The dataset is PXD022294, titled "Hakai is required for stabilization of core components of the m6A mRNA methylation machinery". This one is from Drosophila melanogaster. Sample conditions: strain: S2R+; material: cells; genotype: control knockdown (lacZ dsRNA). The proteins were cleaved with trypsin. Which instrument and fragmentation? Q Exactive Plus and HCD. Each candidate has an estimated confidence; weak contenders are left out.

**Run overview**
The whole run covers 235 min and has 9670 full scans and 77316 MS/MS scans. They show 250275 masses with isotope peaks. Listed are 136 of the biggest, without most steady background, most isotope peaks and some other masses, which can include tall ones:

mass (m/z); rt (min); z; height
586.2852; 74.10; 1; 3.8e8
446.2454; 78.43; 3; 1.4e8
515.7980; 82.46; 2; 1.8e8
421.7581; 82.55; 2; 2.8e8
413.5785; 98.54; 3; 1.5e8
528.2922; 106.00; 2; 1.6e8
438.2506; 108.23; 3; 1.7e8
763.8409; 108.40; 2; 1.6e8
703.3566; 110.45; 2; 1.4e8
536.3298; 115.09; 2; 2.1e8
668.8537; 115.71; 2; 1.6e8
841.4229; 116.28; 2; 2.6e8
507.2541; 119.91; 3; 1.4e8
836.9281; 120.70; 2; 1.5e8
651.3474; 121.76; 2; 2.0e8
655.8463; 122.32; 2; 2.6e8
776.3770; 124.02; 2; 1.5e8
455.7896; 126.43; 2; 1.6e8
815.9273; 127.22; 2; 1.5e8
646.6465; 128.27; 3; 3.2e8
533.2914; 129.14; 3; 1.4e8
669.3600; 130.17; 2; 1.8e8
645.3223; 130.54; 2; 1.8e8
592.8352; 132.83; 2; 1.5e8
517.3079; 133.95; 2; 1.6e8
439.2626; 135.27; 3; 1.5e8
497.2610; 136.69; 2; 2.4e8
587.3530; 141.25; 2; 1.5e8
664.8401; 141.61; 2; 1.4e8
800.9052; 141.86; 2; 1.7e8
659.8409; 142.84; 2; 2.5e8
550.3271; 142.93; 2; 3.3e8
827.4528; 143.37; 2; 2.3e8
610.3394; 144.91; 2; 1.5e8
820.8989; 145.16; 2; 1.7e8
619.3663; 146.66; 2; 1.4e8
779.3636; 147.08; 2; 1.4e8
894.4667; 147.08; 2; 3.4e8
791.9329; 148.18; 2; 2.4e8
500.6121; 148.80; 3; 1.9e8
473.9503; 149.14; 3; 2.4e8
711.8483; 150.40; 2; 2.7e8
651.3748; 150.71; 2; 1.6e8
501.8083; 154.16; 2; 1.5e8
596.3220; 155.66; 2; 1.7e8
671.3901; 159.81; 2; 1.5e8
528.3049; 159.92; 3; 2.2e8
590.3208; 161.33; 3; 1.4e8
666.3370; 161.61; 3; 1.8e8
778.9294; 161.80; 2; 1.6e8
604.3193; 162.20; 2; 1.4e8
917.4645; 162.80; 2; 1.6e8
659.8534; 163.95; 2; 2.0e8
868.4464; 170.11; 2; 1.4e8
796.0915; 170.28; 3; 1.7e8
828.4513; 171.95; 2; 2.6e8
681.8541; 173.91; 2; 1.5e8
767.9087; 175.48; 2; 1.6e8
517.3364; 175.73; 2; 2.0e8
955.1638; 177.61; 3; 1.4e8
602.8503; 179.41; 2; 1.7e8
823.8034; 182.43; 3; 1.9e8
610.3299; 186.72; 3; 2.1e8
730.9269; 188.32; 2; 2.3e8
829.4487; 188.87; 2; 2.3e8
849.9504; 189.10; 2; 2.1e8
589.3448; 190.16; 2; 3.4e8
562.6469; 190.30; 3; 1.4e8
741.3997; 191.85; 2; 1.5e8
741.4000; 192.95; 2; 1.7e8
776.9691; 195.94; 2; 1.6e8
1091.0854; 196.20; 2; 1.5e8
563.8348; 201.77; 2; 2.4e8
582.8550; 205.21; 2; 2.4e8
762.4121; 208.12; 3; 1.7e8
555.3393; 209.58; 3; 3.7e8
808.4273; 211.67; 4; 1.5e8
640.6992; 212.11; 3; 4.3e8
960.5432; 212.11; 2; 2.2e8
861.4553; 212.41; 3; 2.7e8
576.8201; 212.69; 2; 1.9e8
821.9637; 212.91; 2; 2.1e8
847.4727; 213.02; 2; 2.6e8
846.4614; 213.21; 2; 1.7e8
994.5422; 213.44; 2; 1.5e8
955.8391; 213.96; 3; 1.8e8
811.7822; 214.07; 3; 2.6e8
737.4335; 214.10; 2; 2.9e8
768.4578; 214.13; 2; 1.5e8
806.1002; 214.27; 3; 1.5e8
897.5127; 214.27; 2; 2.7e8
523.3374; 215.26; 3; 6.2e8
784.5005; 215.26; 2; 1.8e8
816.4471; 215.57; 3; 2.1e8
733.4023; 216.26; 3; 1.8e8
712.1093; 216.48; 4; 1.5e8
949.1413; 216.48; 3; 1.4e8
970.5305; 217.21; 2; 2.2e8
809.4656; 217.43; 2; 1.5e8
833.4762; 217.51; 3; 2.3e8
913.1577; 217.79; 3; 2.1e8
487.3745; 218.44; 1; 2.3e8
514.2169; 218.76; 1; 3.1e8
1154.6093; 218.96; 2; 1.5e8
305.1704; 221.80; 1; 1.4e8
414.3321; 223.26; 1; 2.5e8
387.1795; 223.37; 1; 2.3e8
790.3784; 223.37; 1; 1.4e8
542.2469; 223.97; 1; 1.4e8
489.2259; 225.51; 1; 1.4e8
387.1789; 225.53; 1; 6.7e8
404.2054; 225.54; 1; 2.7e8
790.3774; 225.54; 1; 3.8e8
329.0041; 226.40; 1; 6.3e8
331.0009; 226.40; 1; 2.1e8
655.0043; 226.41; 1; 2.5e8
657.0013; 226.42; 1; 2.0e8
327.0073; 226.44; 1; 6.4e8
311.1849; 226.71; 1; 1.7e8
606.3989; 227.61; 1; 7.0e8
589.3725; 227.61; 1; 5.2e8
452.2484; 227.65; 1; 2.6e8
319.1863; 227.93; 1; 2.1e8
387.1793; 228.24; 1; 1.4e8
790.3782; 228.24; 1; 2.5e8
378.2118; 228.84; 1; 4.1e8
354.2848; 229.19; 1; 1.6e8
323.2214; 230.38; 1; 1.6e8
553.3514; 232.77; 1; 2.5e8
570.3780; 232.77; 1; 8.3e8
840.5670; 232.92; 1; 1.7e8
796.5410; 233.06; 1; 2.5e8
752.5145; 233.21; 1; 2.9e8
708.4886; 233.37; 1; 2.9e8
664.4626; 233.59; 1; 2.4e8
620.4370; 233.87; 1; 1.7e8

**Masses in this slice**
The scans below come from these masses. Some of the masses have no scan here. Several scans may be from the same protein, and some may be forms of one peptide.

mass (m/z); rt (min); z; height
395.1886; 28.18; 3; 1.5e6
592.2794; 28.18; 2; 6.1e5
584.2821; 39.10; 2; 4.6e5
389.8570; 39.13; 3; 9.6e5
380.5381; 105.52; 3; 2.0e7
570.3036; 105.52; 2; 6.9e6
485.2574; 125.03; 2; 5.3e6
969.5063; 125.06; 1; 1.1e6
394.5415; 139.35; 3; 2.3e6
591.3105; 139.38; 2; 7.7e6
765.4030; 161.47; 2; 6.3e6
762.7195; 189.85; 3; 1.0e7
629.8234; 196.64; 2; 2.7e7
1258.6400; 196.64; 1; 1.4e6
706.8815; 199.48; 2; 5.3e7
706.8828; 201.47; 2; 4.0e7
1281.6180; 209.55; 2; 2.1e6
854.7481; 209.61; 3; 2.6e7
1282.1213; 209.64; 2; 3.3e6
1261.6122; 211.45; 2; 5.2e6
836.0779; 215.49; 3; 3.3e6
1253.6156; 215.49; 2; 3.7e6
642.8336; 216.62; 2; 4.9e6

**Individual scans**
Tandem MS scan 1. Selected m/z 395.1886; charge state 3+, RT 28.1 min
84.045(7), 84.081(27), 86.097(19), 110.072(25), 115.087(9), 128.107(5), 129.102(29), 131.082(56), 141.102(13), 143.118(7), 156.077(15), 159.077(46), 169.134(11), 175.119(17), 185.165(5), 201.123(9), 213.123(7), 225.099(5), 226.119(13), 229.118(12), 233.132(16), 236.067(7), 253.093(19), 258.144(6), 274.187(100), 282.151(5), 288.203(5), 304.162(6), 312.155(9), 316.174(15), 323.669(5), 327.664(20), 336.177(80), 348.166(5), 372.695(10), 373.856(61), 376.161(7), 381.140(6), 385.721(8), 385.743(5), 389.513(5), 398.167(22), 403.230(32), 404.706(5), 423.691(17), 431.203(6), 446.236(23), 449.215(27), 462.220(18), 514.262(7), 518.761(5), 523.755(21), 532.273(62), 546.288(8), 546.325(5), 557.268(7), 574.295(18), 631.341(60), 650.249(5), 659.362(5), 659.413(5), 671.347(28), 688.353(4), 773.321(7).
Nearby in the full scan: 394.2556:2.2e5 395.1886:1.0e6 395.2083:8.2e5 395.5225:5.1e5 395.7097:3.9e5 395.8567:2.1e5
Marked peaks: 175.12 is y1 +R, 274.19 is y2 +V, 446.24 is y4 +GD, 574.30 is y5 +Q, 671.35 is y6 +P, 336.18 is y6 2+, 404.71 is y7 2+ +H, 462.22 is y8 2+ +D, 518.76 is y9 2+ +I, 557.27 is y5-NH3, 327.66 is y6-NH3 2+, 312.16 is b3-CH4SO, 449.22 is b4-CH4SO, 233.13 is a2, 373.86 is precursor-CH4SO 3+, 389.51 is precursor-NH3 3+, 398.17 is int. PQGD, 84.05 is imm Q-NH3, 86.10 is imm L/I, 110.07 is imm H
Match: M(+15.99)IDHPQGDVR, 0.99

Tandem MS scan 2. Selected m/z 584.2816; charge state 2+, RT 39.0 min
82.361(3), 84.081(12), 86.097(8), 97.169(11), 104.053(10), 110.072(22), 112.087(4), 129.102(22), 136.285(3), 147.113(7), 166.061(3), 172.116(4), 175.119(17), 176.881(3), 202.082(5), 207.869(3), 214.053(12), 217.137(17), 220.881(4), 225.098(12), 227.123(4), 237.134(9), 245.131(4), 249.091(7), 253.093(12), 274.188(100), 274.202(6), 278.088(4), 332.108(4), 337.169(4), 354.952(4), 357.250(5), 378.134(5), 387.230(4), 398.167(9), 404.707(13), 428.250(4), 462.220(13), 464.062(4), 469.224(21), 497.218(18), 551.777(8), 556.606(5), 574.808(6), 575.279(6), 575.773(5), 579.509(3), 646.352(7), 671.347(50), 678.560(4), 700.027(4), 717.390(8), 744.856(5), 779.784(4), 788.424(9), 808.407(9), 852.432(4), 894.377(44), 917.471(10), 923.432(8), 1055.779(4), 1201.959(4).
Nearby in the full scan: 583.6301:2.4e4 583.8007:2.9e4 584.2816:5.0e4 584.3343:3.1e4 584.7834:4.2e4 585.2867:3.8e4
Relative to scan 1, the neutral mass is about 16.00 Da lighter. Shared peaks include that scan's y1, y2, y6, y7 2+ and y8 2+.
Marked peaks: 175.12 is y1 +R, 274.19 is y2 +V, 671.35 is y6, 808.41 is y7 +H, 404.71 is y7 2+, 923.43 is y8 +D, 462.22 is y8 2+, 245.13 is b2 +MI, 497.22 is b4 +DH, 894.38 is b8, 227.12 is b2-H2O, 217.14 is a2, 469.22 is a4, 575.28 is precursor-H2O 2+, 575.77 is precursor-NH3 2+, 225.10 is int. DH-CO, 253.09 is int. DH, 398.17 is int. PQGD, 86.10 is imm L/I, 104.05 is imm M, 110.07 is imm H, 112.09 is imm R-NH3
Match: MIDHPQGDVR, 0.99
Probably co-isolated: TM(+15.99)EAAIQETR/2 at m/z 583.28, with 249.09 is b2, 378.13 is b3, 646.35 is y5, 717.39 is y6, 788.42 is y7, 917.47 is y8

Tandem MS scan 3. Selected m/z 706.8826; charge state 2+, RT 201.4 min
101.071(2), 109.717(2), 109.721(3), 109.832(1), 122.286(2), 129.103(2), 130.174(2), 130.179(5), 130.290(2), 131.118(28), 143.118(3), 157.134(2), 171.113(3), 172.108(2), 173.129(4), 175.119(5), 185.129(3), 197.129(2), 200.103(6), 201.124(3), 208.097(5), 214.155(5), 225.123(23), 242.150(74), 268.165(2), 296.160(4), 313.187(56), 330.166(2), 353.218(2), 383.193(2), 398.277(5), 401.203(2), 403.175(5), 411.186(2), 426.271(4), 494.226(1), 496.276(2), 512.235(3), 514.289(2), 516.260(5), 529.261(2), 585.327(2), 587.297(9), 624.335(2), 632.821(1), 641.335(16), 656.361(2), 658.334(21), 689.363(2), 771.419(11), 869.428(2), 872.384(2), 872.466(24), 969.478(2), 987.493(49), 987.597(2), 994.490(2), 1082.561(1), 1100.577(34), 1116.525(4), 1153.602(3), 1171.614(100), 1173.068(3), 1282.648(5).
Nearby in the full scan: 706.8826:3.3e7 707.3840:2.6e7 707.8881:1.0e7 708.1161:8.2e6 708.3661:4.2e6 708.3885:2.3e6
Marked peaks: 175.12 is y1 +R, 403.18 is y2 +C(+125.05), 516.26 is y3 +L, 587.30 is y4 +A, 658.33 is y5 +A, 771.42 is y6 +L, 872.47 is y7 +T, 987.49 is y8 +D, 1100.58 is y9 +I, 1171.61 is y10 +A, 242.15 is b2 +IQ, 313.19 is b3 +A, 426.27 is b4 +I, 969.48 is y8-H2O, 1082.56 is y9-H2O, 1153.60 is y10-H2O, 1282.65 is y11-NH3, 641.34 is y11-H2O 2+, 225.12 is b2-NH3, 296.16 is b3-NH3, 624.34 is b6-H2O, 214.16 is a2, 398.28 is a4, 157.13 is int. AI-CO, 172.11 is int. QA-CO, 185.13 is int. AI, 200.10 is int. QA, 330.17 is int. IDT, 401.20 is int. AIDT, 101.07 is imm Q
Match: IQAIDTLAALC(+125.05)R, 0.99

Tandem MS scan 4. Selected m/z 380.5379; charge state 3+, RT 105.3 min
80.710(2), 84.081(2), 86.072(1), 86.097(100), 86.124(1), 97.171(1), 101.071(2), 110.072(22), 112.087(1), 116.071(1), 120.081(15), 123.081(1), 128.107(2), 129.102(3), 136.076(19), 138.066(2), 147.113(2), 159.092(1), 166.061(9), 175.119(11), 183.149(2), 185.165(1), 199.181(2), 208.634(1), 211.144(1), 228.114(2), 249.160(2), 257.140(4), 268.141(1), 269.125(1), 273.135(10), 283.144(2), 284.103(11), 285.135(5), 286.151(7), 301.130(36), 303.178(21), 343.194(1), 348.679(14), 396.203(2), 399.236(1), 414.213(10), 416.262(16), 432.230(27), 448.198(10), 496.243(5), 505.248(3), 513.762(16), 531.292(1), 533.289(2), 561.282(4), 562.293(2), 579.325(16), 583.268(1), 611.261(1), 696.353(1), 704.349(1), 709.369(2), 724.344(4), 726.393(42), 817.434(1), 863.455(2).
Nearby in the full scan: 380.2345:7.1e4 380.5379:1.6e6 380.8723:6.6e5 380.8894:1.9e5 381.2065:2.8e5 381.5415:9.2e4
Marked peaks: 175.12 is y1 +R, 303.18 is y2 +Q, 416.26 is y3 +I, 208.63 is y3 2+, 579.33 is y4 +Y, 726.39 is y5 +F, 863.46 is y6 +H, 432.23 is y6 2+, 513.76 is y7 2+ +Y, 414.21 is b3 +LYH, 561.28 is b4 +F, 724.34 is b5 +Y, 286.15 is y2-NH3, 399.24 is y3-NH3, 562.29 is y4-NH3, 709.37 is y5-NH3, 505.25 is y7-NH3 2+, 396.20 is b3-H2O, 249.16 is a2, 533.29 is a4, 696.35 is a5, 257.14 is int. HF-CO, 273.14 is int. YH-CO, 285.14 is int. HF, 301.13 is int. YH, 448.20 is int. YHF, 611.26 is int. YHFY, 86.10 is imm L/I, 101.07 is imm Q, 110.07 is imm H, 112.09 is imm R-NH3, 120.08 is imm F, 136.08 is imm Y
Match: LYHFYIQR, 0.99

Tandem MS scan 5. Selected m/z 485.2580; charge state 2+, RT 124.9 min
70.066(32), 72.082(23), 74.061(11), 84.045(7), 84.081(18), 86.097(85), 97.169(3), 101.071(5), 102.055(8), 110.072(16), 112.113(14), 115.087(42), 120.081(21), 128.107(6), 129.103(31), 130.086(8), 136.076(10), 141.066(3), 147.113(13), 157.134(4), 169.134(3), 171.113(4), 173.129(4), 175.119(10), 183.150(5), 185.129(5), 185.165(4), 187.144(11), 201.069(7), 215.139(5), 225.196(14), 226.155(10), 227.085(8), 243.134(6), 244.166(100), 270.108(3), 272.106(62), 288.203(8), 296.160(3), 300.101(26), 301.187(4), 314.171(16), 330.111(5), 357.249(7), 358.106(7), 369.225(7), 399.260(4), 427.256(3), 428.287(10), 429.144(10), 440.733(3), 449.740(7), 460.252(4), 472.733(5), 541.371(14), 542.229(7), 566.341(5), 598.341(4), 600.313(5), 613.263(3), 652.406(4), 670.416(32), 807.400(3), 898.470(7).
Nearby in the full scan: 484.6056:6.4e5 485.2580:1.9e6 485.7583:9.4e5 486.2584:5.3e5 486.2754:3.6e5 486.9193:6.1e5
Marked peaks: 147.11 is y1 +K, 244.17 is y2 +P, 357.25 is y3 +I, 428.29 is y4 +A, 541.37 is y5 +I, 670.42 is y6 +E, 898.47 is y7 +C(+125.05), 449.74 is y7 2+, 300.10 is b2 +AC(+125.05), 429.14 is b3 +E, 542.23 is b4 +I, 613.26 is b5 +A, 129.10 is y1-H2O, 130.09 is y1-NH3, 226.16 is y2-H2O, 652.41 is y6-H2O, 440.73 is y7-H2O 2+, 272.11 is a2, 157.13 is int. IA-CO, 185.13 is int. IA, 215.14 is int. EI-CO, 243.13 is int. EI, 296.16 is int. EIA-H2O, 314.17 is int. EIA, 330.11 is int. C(+125.05)E-CO, 358.11 is int. C(+125.05)E, 427.26 is int. EIAI, 70.07 is imm P, 84.05 is imm E-H2O, 84.08 is imm K-NH3, 86.10 is imm L/I, 102.06 is imm E
Match: AC(+125.05)EIAIPK, 0.99

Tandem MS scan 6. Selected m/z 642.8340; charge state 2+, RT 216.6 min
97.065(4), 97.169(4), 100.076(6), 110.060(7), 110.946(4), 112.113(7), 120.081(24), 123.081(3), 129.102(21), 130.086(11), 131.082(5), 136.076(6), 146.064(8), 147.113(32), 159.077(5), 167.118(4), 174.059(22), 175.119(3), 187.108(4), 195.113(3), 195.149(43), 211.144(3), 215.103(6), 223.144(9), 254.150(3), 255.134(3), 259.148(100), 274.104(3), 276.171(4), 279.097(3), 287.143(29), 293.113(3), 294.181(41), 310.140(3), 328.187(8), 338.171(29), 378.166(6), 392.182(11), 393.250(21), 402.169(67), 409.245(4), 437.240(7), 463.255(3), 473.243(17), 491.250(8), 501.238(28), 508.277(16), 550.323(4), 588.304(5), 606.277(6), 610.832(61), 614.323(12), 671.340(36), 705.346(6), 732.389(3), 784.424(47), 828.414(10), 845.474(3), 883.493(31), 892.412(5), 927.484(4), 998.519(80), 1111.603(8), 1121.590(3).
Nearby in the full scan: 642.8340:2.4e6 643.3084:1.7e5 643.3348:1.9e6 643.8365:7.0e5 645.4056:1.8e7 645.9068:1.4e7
Marked peaks: 147.11 is y1 +K, 294.18 is y2 +F, 393.25 is y3 +V, 508.28 is y4 +D, 671.34 is y5 +Y, 784.42 is y6 +L, 883.49 is y7 +V, 998.52 is y8 +D, 1111.60 is y9 +L, 174.06 is b1 +(+42.01)-M, 287.14 is b2 +L, 402.17 is b3 +D, 501.24 is b4 +V, 614.32 is b5 +L, 892.41 is b7 +YD, 129.10 is y1-H2O, 130.09 is y1-NH3, 276.17 is y2-H2O, 491.25 is y4-NH3, 146.06 is a1, 259.15 is a2, 473.24 is a4, 187.11 is int. DV-CO, 215.10 is int. DV, 279.10 is int. YD, 328.19 is int. LDV, 378.17 is int. YDV, 392.18 is int. LYD, 120.08 is imm F, 136.08 is imm Y
Match: (+42.01)-MLDVLYDVFK, 0.90

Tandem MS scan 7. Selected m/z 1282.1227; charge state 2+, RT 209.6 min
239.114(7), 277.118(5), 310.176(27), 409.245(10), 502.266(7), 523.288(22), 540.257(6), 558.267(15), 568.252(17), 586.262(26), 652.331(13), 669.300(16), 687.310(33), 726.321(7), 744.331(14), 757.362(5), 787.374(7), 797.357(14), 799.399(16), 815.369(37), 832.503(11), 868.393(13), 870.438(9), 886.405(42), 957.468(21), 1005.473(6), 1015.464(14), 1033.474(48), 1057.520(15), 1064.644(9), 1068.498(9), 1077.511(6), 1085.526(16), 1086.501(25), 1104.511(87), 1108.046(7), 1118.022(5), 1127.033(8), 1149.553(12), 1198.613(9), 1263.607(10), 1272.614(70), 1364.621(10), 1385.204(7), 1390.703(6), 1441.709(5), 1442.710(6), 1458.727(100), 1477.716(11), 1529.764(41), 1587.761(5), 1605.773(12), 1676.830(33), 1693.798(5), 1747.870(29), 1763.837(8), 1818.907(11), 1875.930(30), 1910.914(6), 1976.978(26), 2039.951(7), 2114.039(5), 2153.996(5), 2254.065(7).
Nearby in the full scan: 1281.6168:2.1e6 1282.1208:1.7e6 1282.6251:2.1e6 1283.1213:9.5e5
Marked peaks: 310.18 is y2 +YK, 409.25 is y3 +V, 523.29 is y4 +N, 652.33 is y5 +E, 799.40 is y6 +F, 870.44 is y7 +A, 957.47 is y8 +S, 1085.53 is y9 +Q, 1198.61 is y10 +L, 1458.73 is y12 +PY, 1529.76 is y13 +A, 1676.83 is y14 +F, 1747.87 is y15 +A, 1818.91 is y16 +A, 1875.93 is y17 +G, 1976.98 is y18 +T, 2114.04 is y19 +H, 1057.52 is y19 2+, 1108.05 is y20 2+ +T, 277.12 is b2 +EF, 586.26 is b5 +ATH, 687.31 is b6 +T, 744.33 is b7 +G, 815.37 is b8 +A, 886.41 is b9 +A, 1033.47 is b10 +F, 1104.51 is b11 +A, 1364.62 is b13 +PY, 1477.72 is b14 +L, 1605.77 is b15 +Q, 1763.84 is b17 +SA, 1910.91 is b18 +F, 2039.95 is b19 +E, 2154.00 is b20 +N, 1127.03 is b21 2+ +V, 1068.50 is y9-NH3, 1441.71 is y12-NH3, 568.25 is b5-H2O, 669.30 is b6-H2O, 726.32 is b7-H2O, 797.36 is b8-H2O, 868.39 is b9-H2O, 1015.46 is b10-H2O, 1086.50 is b11-H2O, 1587.76 is b15-H2O, 1118.02 is b21-H2O 2+, 558.27 is a5, 787.37 is a8, 1005.47 is a10, 1272.61 is precursor-H2O 2+, 239.11 is int. TH, 502.27 is int. PYLQ, 1442.71 is y12-NH3 iso1
Match: EFATHTGAAFAPYLQSAFENVYK picked at isotope +1, 0.99

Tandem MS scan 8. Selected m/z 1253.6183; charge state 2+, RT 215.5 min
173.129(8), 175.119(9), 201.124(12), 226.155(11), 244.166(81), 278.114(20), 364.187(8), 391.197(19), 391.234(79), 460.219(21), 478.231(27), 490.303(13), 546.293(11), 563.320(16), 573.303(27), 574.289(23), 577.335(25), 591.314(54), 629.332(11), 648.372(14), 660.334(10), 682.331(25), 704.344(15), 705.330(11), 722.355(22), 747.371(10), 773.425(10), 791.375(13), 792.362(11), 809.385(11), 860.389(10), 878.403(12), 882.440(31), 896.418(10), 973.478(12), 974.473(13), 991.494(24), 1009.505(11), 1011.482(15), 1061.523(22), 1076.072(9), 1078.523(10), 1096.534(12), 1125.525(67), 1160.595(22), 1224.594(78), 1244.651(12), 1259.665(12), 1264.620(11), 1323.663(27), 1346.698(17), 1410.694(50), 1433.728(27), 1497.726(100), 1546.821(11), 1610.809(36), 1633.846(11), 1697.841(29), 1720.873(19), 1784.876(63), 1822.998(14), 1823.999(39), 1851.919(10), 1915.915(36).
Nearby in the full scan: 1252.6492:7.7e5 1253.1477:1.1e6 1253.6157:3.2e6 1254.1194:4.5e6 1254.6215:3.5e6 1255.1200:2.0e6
Marked peaks: 244.17 is y2 +PK, 391.23 is y3 +F, 490.30 is y4 +V, 577.34 is y5 +S, 648.37 is y6 +A, 882.44 is y8 +SM(+15.99), 1011.48 is y9 +E, 1125.53 is y10 +N, 1224.59 is y11 +V, 1323.66 is y12 +V, 1410.69 is y13 +S, 1497.73 is y14 +S, 1610.81 is y15 +L, 1697.84 is y16 +S, 1784.88 is y17 +S, 1915.92 is y18 +M, 201.12 is b2 +SI, 364.19 is b3 +Y, 478.23 is b4 +N, 591.31 is b5 +L, 722.36 is b6 +M, 809.39 is b7 +S, 896.42 is b8 +S, 1009.51 is b9 +L, 1096.53 is b10 +S, 226.16 is y2-H2O, 1061.52 is y10-CH4SO, 1160.60 is y11-CH4SO, 1259.67 is y12-CH4SO, 1346.70 is y13-CH4SO, 1433.73 is y14-CH4SO, 1546.82 is y15-CH4SO, 1633.85 is y16-CH4SO, 1720.87 is y17-CH4SO, 1851.92 is y18-CH4SO, 460.22 is b4-H2O, 573.30 is b5-H2O, 574.29 is b5-NH3, 704.34 is b6-H2O, 705.33 is b6-NH3, 791.38 is b7-H2O, 792.36 is b7-NH3, 878.40 is b8-H2O, 991.49 is b9-H2O, 1078.52 is b10-H2O, 1264.62 is b12-H2O, 173.13 is a2, 563.32 is a5, 278.11 is int. YN, 391.20 is int. IYN
Match: SIYNLMSSLSSVVNESM(+15.99)ASVFPK, 0.99

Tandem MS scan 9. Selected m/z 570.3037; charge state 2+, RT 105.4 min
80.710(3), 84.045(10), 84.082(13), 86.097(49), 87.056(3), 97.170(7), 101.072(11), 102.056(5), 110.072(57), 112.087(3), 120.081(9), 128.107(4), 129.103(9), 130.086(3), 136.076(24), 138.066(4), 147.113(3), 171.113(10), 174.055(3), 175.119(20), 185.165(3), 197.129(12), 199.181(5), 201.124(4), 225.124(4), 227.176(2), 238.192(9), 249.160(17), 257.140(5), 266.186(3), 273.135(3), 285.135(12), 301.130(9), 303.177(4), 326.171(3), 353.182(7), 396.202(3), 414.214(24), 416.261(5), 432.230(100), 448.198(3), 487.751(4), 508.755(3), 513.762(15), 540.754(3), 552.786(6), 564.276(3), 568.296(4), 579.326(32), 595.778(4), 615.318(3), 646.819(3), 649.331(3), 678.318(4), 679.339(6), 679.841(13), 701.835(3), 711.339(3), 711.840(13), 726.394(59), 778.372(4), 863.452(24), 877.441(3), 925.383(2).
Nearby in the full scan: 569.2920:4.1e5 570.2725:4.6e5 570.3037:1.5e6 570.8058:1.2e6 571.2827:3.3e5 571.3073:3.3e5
The same neutral mass as scan 4, in a different charge state and at about the same time. The peaks in common include scan 4's y1, y2, y3, y4, y5, y6, y6 2+ and y7 2+.
Marked peaks: 175.12 is y1 +R, 303.18 is y2 +Q, 416.26 is y3 +I, 579.33 is y4 +Y, 726.39 is y5 +F, 863.45 is y6 +H, 432.23 is y6 2+, 513.76 is y7 2+ +Y, 414.21 is b3 +LYH, 396.20 is b3-H2O, 249.16 is a2, 257.14 is int. HF-CO, 273.14 is int. YH-CO, 285.14 is int. HF, 301.13 is int. YH, 448.20 is int. YHF, 84.05 is imm Q-NH3, 86.10 is imm L/I, 101.07 is imm Q, 110.07 is imm H, 112.09 is imm R-NH3, 120.08 is imm F, 136.08 is imm Y
Match: LYHFYIQR, 0.99

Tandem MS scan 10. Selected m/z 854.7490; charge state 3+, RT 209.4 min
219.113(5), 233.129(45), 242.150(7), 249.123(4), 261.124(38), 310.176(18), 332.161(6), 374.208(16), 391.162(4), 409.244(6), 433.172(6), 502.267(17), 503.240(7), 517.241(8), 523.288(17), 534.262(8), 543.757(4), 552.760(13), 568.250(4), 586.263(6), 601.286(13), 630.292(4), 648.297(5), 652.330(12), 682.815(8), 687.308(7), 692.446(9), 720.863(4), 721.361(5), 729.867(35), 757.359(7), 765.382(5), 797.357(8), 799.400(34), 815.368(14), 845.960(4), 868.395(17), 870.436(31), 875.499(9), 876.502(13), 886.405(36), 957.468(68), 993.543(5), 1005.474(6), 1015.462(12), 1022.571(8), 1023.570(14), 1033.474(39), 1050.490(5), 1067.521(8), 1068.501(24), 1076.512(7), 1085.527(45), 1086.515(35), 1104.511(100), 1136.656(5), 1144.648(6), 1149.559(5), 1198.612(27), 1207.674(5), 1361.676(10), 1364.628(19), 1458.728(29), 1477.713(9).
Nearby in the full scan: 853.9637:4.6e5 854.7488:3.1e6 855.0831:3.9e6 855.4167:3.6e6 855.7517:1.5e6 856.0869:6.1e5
Marked peaks: 310.18 is y2 +YK, 409.24 is y3 +V, 523.29 is y4 +N, 652.33 is y5 +E, 799.40 is y6 +F, 870.44 is y7 +A, 957.47 is y8 +S, 1085.53 is y9 +Q, 1198.61 is y10 +L, 1361.68 is y11 +Y, 1458.73 is y12 +P, 729.87 is y12 2+, 765.38 is y13 2+ +A, 586.26 is b5, 687.31 is b6 +T, 815.37 is b8 +GA, 886.41 is b9 +A, 1033.47 is b10 +F, 517.24 is b10 2+, 1104.51 is b11 +A, 552.76 is b11 2+, 601.29 is b12 2+ +P, 1364.63 is b13 +Y, 682.82 is b13 2+, 1477.71 is b14 +L, 1067.52 is y9-H2O, 1068.50 is y9-NH3, 534.26 is y9-H2O 2+, 720.86 is y12-H2O 2+, 721.36 is y12-NH3 2+, 568.25 is b5-H2O, 797.36 is b8-H2O, 868.40 is b9-H2O, 1015.46 is b10-H2O, 543.76 is b11-H2O 2+, 249.12 is a2, 1005.47 is a10, 1076.51 is a11, 219.11 is int. FA, 233.13 is int. PY-CO, 242.15 is int. LQ, 261.12 is int. PY, 332.16 is int. APY, 374.21 is int. PYL, 391.16 is int. FEN, 502.27 is int. PYLQ
Match: EFATHTGAAFAPYLQSAFENVYK, 0.99

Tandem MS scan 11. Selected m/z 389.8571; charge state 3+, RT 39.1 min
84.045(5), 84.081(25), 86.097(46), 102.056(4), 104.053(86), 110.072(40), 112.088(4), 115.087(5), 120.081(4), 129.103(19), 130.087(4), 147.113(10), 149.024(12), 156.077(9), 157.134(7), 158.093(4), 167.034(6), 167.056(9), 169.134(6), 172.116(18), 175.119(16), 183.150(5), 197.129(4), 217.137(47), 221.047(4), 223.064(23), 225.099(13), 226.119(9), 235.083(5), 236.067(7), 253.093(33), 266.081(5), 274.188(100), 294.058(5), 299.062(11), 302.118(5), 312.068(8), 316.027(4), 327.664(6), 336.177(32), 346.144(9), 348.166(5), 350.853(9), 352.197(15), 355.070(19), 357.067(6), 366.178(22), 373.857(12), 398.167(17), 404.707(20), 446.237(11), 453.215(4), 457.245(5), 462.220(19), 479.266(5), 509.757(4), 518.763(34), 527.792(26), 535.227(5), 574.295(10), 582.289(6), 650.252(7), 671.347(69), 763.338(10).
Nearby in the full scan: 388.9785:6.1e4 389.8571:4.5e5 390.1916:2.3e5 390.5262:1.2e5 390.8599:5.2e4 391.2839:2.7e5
The same neutral mass as scan 2, in a different charge state and at about the same time. The peaks in common include scan 2's y1, y2, y6, y7 2+ and y8 2+.
Marked peaks: 175.12 is y1 +R, 274.19 is y2 +V, 446.24 is y4 +GD, 574.30 is y5 +Q, 671.35 is y6 +P, 336.18 is y6 2+, 404.71 is y7 2+ +H, 462.22 is y8 2+ +D, 518.76 is y9 2+ +I, 158.09 is y1-NH3, 327.66 is y6-NH3 2+, 453.22 is y8-H2O 2+, 509.76 is y9-H2O 2+, 217.14 is a2, 225.10 is int. DH-CO, 226.12 is int. PQ, 253.09 is int. DH, 366.18 is int. IDH, 398.17 is int. PQGD, 84.05 is imm Q-NH3, 86.10 is imm L/I, 104.05 is imm M, 110.07 is imm H, 112.09 is imm R-NH3
Match: MIDHPQGDVR, 0.99

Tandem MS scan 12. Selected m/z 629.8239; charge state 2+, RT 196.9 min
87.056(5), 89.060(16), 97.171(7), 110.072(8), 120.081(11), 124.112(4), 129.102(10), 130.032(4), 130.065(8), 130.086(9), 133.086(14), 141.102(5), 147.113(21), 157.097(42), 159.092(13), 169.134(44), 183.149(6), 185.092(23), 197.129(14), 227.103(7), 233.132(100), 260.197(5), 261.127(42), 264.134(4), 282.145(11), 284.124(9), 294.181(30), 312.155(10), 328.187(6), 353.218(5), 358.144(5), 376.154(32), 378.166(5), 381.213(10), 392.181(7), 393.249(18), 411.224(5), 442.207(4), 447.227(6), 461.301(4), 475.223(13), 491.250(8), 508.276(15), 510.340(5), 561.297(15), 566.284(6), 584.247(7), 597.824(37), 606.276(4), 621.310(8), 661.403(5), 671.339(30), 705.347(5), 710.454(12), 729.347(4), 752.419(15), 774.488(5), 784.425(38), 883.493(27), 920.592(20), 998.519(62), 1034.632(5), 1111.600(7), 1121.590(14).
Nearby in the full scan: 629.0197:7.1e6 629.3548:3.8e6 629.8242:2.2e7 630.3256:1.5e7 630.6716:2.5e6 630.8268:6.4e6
Against scan 6, this peptide measures about 26.02 Da lighter. Shared peaks include scan 6's y2, y3, y4, y5, y6, y7, y8 and y9. Shifted by that mass: that scan's b2 to 261.13, b3 to 376.15, b4 to 475.22.
Marked peaks: 147.11 is y1 +K, 294.18 is y2 +F, 393.25 is y3 +V, 508.28 is y4 +D, 671.34 is y5 +Y, 784.43 is y6 +L, 883.49 is y7 +V, 998.52 is y8 +D, 1111.60 is y9 +L, 261.13 is b2 +M(+15.99)L, 376.15 is b3 +D, 475.22 is b4 +V, 129.10 is y1-H2O, 130.09 is y1-NH3, 491.25 is y4-NH3, 197.13 is b2-CH4SO, 312.16 is b3-CH4SO, 358.14 is b3-H2O, 411.22 is b4-CH4SO, 233.13 is a2, 447.23 is a4, 597.82 is precursor-CH4SO 2+, 621.31 is precursor-NH3 2+, 328.19 is int. LDV, 378.17 is int. YDV, 392.18 is int. LYD, 120.08 is imm F
Match: M(+15.99)LDVLYDVFK, 0.99

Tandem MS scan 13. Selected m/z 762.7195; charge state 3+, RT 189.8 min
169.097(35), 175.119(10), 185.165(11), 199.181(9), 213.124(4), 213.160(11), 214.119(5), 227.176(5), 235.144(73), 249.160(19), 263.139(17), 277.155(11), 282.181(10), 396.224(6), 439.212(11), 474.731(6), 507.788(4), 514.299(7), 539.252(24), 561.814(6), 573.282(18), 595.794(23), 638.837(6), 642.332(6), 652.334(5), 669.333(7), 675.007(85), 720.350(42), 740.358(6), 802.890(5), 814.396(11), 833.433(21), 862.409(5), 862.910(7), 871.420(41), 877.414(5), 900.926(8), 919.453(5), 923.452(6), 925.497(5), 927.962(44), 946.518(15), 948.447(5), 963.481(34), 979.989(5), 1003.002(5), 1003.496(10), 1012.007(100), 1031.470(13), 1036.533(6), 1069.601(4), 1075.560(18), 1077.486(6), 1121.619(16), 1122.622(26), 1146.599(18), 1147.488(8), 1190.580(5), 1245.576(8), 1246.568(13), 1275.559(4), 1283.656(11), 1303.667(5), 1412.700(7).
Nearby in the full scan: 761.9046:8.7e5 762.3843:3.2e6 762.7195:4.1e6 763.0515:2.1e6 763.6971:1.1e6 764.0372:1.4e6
Marked peaks: 175.12 is y1 +R, 573.28 is y4 +GC(+125.05)I, 720.35 is y5 +F, 833.43 is y6 +I, 946.52 is y7 +L, 1075.56 is y8 +E, 1146.60 is y9 +A, 1283.66 is y10 +H, 642.33 is y10 2+, 1412.70 is y11 +E, 814.40 is y13 2+ +SQ, 871.42 is y14 2+ +N, 927.96 is y15 2+ +I, 963.48 is y16 2+ +A, 1012.01 is y17 2+ +P, 675.01 is y17 3+, 263.14 is b2 +YV, 862.41 is y14-H2O 2+, 862.91 is y14-NH3 2+, 919.45 is y15-NH3 2+, 1003.00 is y17-H2O 2+, 1003.50 is y17-NH3 2+, 235.14 is a2, 169.10 is int. PA, 199.18 is int. LI-CO, 227.18 is int. LI, 282.18 is int. PAI, 396.22 is int. PAIN
Match: YVPAINSQEHAELIFGC(+125.05)IR picked at isotope +1, 0.99

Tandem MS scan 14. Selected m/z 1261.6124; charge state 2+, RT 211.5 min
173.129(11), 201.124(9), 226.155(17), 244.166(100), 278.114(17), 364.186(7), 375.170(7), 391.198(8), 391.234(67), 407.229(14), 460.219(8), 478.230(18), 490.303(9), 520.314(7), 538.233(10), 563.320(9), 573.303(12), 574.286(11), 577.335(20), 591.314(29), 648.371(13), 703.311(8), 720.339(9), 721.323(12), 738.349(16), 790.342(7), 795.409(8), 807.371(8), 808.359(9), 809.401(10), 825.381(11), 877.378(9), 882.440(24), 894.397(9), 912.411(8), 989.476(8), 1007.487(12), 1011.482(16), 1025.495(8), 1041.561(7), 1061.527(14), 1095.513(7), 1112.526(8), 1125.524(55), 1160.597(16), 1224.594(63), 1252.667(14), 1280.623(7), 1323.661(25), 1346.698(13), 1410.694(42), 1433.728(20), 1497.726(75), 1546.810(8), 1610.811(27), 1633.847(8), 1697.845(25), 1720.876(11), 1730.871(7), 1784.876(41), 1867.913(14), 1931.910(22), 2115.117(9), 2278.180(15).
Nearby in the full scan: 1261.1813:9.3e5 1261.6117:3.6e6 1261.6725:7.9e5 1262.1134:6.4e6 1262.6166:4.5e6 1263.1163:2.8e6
Compared with scan 8, the neutral mass is about 15.99 Da heavier. The peaks in common include scan 8's y10, y11, y12, y13, y14, y15, y16 and y17. Moved by the same mass: scan 8's b6 to 738.35, b7 to 825.38, b8 to 912.41, b9 to 1025.50, b10 to 1112.53.
Marked peaks: 244.17 is y2 +PK, 391.23 is y3 +F, 490.30 is y4 +V, 577.34 is y5 +S, 648.37 is y6 +A, 795.41 is y7 +M(+15.99), 882.44 is y8 +S, 1011.48 is y9 +E, 1125.52 is y10 +N, 1224.59 is y11 +V, 1323.66 is y12 +V, 1410.69 is y13 +S, 1497.73 is y14 +S, 1610.81 is y15 +L, 1697.85 is y16 +S, 1784.88 is y17 +S, 1931.91 is y18 +M(+15.99), 201.12 is b2 +SI, 364.19 is b3 +Y, 478.23 is b4 +N, 591.31 is b5 +L, 738.35 is b6 +M(+15.99), 825.38 is b7 +S, 912.41 is b8 +S, 1025.50 is b9 +L, 1112.53 is b10 +S, 226.16 is y2-H2O, 1061.53 is y10-CH4SO, 1160.60 is y11-CH4SO, 1346.70 is y13-CH4SO, 1433.73 is y14-CH4SO, 1546.81 is y15-CH4SO, 1633.85 is y16-CH4SO, 1720.88 is y17-CH4SO, 1867.91 is y18-CH4SO, 460.22 is b4-H2O, 573.30 is b5-H2O, 574.29 is b5-NH3, 720.34 is b6-H2O, 721.32 is b6-NH3, 807.37 is b7-H2O, 808.36 is b7-NH3, 894.40 is b8-H2O, 1007.49 is b9-H2O, 1095.51 is b10-NH3, 1280.62 is b12-H2O, 173.13 is a2, 563.32 is a5, 278.11 is int. YN, 375.17 is int. NLM(+15.99), 391.20 is int. IYN, 538.23 is int. YNLM(+15.99)
Match: SIYNLM(+15.99)SSLSSVVNESM(+15.99)ASVFPK, 0.99

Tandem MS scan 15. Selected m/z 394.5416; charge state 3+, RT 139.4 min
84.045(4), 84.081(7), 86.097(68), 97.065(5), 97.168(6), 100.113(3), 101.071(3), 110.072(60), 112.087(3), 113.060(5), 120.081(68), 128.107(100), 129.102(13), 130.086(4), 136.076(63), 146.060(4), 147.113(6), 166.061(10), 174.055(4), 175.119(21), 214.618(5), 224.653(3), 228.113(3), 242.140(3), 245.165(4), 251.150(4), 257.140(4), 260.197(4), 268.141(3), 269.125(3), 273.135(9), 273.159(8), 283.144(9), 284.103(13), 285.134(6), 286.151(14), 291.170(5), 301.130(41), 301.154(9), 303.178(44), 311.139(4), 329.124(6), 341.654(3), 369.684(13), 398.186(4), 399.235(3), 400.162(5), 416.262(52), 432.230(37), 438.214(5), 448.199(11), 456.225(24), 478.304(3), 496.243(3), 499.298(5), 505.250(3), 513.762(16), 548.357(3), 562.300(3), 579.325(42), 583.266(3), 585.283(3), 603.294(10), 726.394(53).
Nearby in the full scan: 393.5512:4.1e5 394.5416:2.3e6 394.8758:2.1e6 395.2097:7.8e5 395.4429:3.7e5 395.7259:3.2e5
Compared with scan 9, the neutral mass is about 42.01 Da heavier. Shared peaks include scan 9's y1, y2, y3, y4, y5, y6 2+ and y7 2+. Moved by the same mass: that scan's b3 to 456.23.
Marked peaks: 175.12 is y1 +R, 303.18 is y2 +Q, 416.26 is y3 +I, 579.33 is y4 +Y, 726.39 is y5 +F, 432.23 is y6 2+ +H, 513.76 is y7 2+ +Y, 456.23 is b3 +(+42.01)-LYH, 603.29 is b4 +F, 286.15 is y2-NH3, 399.24 is y3-NH3, 562.30 is y4-NH3, 505.25 is y7-NH3 2+, 301.15 is b2-H2O, 438.21 is b3-H2O, 585.28 is b4-H2O, 128.11 is a1, 291.17 is a2, 257.14 is int. HF-CO, 273.14 is int. YH-CO, 283.14 is int. FY-CO, 285.13 is int. HF, 301.13 is int. YH, 311.14 is int. FY, 448.20 is int. YHF, 84.05 is imm Q-NH3, 86.10 is imm L/I, 101.07 is imm Q, 110.07 is imm H, 112.09 is imm R-NH3, 120.08 is imm F, 136.08 is imm Y
Match: (+42.01)-LYHFYIQR, 0.85

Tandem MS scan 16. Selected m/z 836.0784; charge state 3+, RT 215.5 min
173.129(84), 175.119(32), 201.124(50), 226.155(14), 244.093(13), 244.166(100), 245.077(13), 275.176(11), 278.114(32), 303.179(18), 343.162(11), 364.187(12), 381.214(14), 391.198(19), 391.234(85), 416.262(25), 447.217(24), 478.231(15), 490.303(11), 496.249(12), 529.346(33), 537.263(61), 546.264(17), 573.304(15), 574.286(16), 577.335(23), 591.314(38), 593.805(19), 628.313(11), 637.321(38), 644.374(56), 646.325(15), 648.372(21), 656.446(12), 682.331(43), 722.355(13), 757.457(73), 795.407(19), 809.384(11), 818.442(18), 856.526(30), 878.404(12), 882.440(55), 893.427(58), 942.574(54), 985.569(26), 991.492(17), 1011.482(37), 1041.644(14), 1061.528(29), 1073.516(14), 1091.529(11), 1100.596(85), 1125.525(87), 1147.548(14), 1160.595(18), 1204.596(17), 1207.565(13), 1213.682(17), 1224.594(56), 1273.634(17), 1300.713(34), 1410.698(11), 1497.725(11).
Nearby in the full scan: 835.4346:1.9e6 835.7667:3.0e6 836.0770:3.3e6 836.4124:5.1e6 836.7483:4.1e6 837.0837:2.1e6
The same neutral mass as scan 8, in a different charge state and at about the same time. The peaks in common include that scan's y5, y6, y8, y9, y10, y11, y13 and y14.
Marked peaks: 244.17 is y2 +PK, 391.23 is y3 +F, 490.30 is y4 +V, 577.34 is y5 +S, 648.37 is y6 +A, 795.41 is y7 +M(+15.99), 882.44 is y8 +S, 1011.48 is y9 +E, 1125.53 is y10 +N, 1224.59 is y11 +V, 1410.70 is y13 +SV, 1497.73 is y14 +S, 201.12 is b2 +SI, 364.19 is b3 +Y, 478.23 is b4 +N, 591.31 is b5 +L, 722.36 is b6 +M, 809.38 is b7 +S, 226.16 is y2-H2O, 818.44 is y8-CH4SO, 1061.53 is y10-CH4SO, 1160.60 is y11-CH4SO, 1207.57 is y11-NH3, 573.30 is b5-H2O, 574.29 is b5-NH3, 878.40 is b8-H2O, 991.49 is b9-H2O, 173.13 is a2, 244.09 is int. NE, 278.11 is int. YN, 343.16 is int. VNE, 391.20 is int. IYN
Match: SIYNLMSSLSSVVNESM(+15.99)ASVFPK, 0.99

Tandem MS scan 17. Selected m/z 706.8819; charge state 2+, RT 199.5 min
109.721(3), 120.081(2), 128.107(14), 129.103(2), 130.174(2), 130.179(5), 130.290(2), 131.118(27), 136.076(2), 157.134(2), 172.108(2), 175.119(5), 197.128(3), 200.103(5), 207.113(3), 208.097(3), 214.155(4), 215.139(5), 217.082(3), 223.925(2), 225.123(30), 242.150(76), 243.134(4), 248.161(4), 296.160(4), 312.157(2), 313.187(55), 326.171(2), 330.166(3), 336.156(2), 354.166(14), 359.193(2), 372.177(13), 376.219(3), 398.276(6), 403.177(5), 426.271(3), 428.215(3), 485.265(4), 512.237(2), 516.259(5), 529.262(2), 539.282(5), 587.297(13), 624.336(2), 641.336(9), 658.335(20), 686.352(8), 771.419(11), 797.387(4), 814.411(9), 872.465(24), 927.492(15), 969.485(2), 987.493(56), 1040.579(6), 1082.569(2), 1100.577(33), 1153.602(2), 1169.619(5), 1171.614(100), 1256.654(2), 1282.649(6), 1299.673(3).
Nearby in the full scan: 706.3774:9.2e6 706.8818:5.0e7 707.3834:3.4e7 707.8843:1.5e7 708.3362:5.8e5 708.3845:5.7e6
Same precursor as scan 3, but 2 min earlier. Shared peaks include that scan's y3, y4, y5, y6, y7, y8, y9 and y10.
Marked peaks: 175.12 is y1 +R, 403.18 is y2 +C(+125.05), 516.26 is y3 +L, 587.30 is y4 +A, 658.34 is y5 +A, 771.42 is y6 +L, 872.47 is y7 +T, 987.49 is y8 +D, 1100.58 is y9 +I, 1171.61 is y10 +A, 1299.67 is y11 +Q, 242.15 is b2 +IQ, 313.19 is b3 +A, 426.27 is b4 +I, 969.49 is y8-H2O, 1082.57 is y9-H2O, 1153.60 is y10-H2O, 1282.65 is y11-NH3, 641.34 is y11-H2O 2+, 225.12 is b2-NH3, 296.16 is b3-NH3, 624.34 is b6-H2O, 214.16 is a2, 398.28 is a4, 172.11 is int. QA-CO, 197.13 is int. TL-H2O, 200.10 is int. QA, 215.14 is int. TL, 217.08 is int. DT, 312.16 is int. IDT-H2O, 330.17 is int. IDT, 428.22 is int. QAID
Match: IQAIDTLAALC(+125.05)R, 0.99

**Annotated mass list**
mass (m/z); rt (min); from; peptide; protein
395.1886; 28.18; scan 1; M(+15.99)IDHPQGDVR; FI03275p (B5RIL6)
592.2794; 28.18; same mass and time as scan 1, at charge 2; M(+15.99)IDHPQGDVR; FI03275p (B5RIL6)
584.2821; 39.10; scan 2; MIDHPQGDVR; FI03275p (B5RIL6)
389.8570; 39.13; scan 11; MIDHPQGDVR; FI03275p (B5RIL6)
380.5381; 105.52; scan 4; LYHFYIQR; FI03275p (B5RIL6)
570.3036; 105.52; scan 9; LYHFYIQR; FI03275p (B5RIL6)
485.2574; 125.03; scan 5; AC(+125.05)EIAIPK; FI03275p (B5RIL6)
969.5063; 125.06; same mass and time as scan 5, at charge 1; AC(+125.05)EIAIPK; FI03275p (B5RIL6)
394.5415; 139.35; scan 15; (+42.01)-LYHFYIQR; FI03275p (B5RIL6)
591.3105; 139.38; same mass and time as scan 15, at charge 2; (+42.01)-LYHFYIQR; FI03275p (B5RIL6)
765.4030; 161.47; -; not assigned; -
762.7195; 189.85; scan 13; YVPAINSQEHAELIFGC(+125.05)IR picked at isotope +1; FI03275p (B5RIL6)
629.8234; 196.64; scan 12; M(+15.99)LDVLYDVFK; FI03275p (B5RIL6)
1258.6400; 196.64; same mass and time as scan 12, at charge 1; M(+15.99)LDVLYDVFK; FI03275p (B5RIL6)
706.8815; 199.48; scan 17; IQAIDTLAALC(+125.05)R; FI03275p (B5RIL6)
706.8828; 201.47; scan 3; IQAIDTLAALC(+125.05)R; FI03275p (B5RIL6)
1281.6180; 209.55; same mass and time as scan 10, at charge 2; EFATHTGAAFAPYLQSAFENVYK; FI03275p (B5RIL6)
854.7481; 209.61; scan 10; EFATHTGAAFAPYLQSAFENVYK; FI03275p (B5RIL6)
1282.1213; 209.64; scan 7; EFATHTGAAFAPYLQSAFENVYK picked at isotope +1; FI03275p (B5RIL6)
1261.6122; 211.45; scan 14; SIYNLM(+15.99)SSLSSVVNESM(+15.99)ASVFPK; FI03275p (B5RIL6)
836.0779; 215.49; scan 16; SIYNLMSSLSSVVNESM(+15.99)ASVFPK; FI03275p (B5RIL6)
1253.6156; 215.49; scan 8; SIYNLMSSLSSVVNESM(+15.99)ASVFPK; FI03275p (B5RIL6)
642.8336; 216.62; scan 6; (+42.01)-MLDVLYDVFK; FI03275p (B5RIL6)

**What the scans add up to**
- Scans 1, 2, 3, 4, 5, 6, 7, 8, 9, 10, 11, 12, 13, 14, 15, 16 and 17: 8 peptides of FI03275p (CG32164-RA, B5RIL6). These scans cover residues 592-603, 637-659, 729-761, 787-794, 811-839 and 898-905 of its 1120 residues.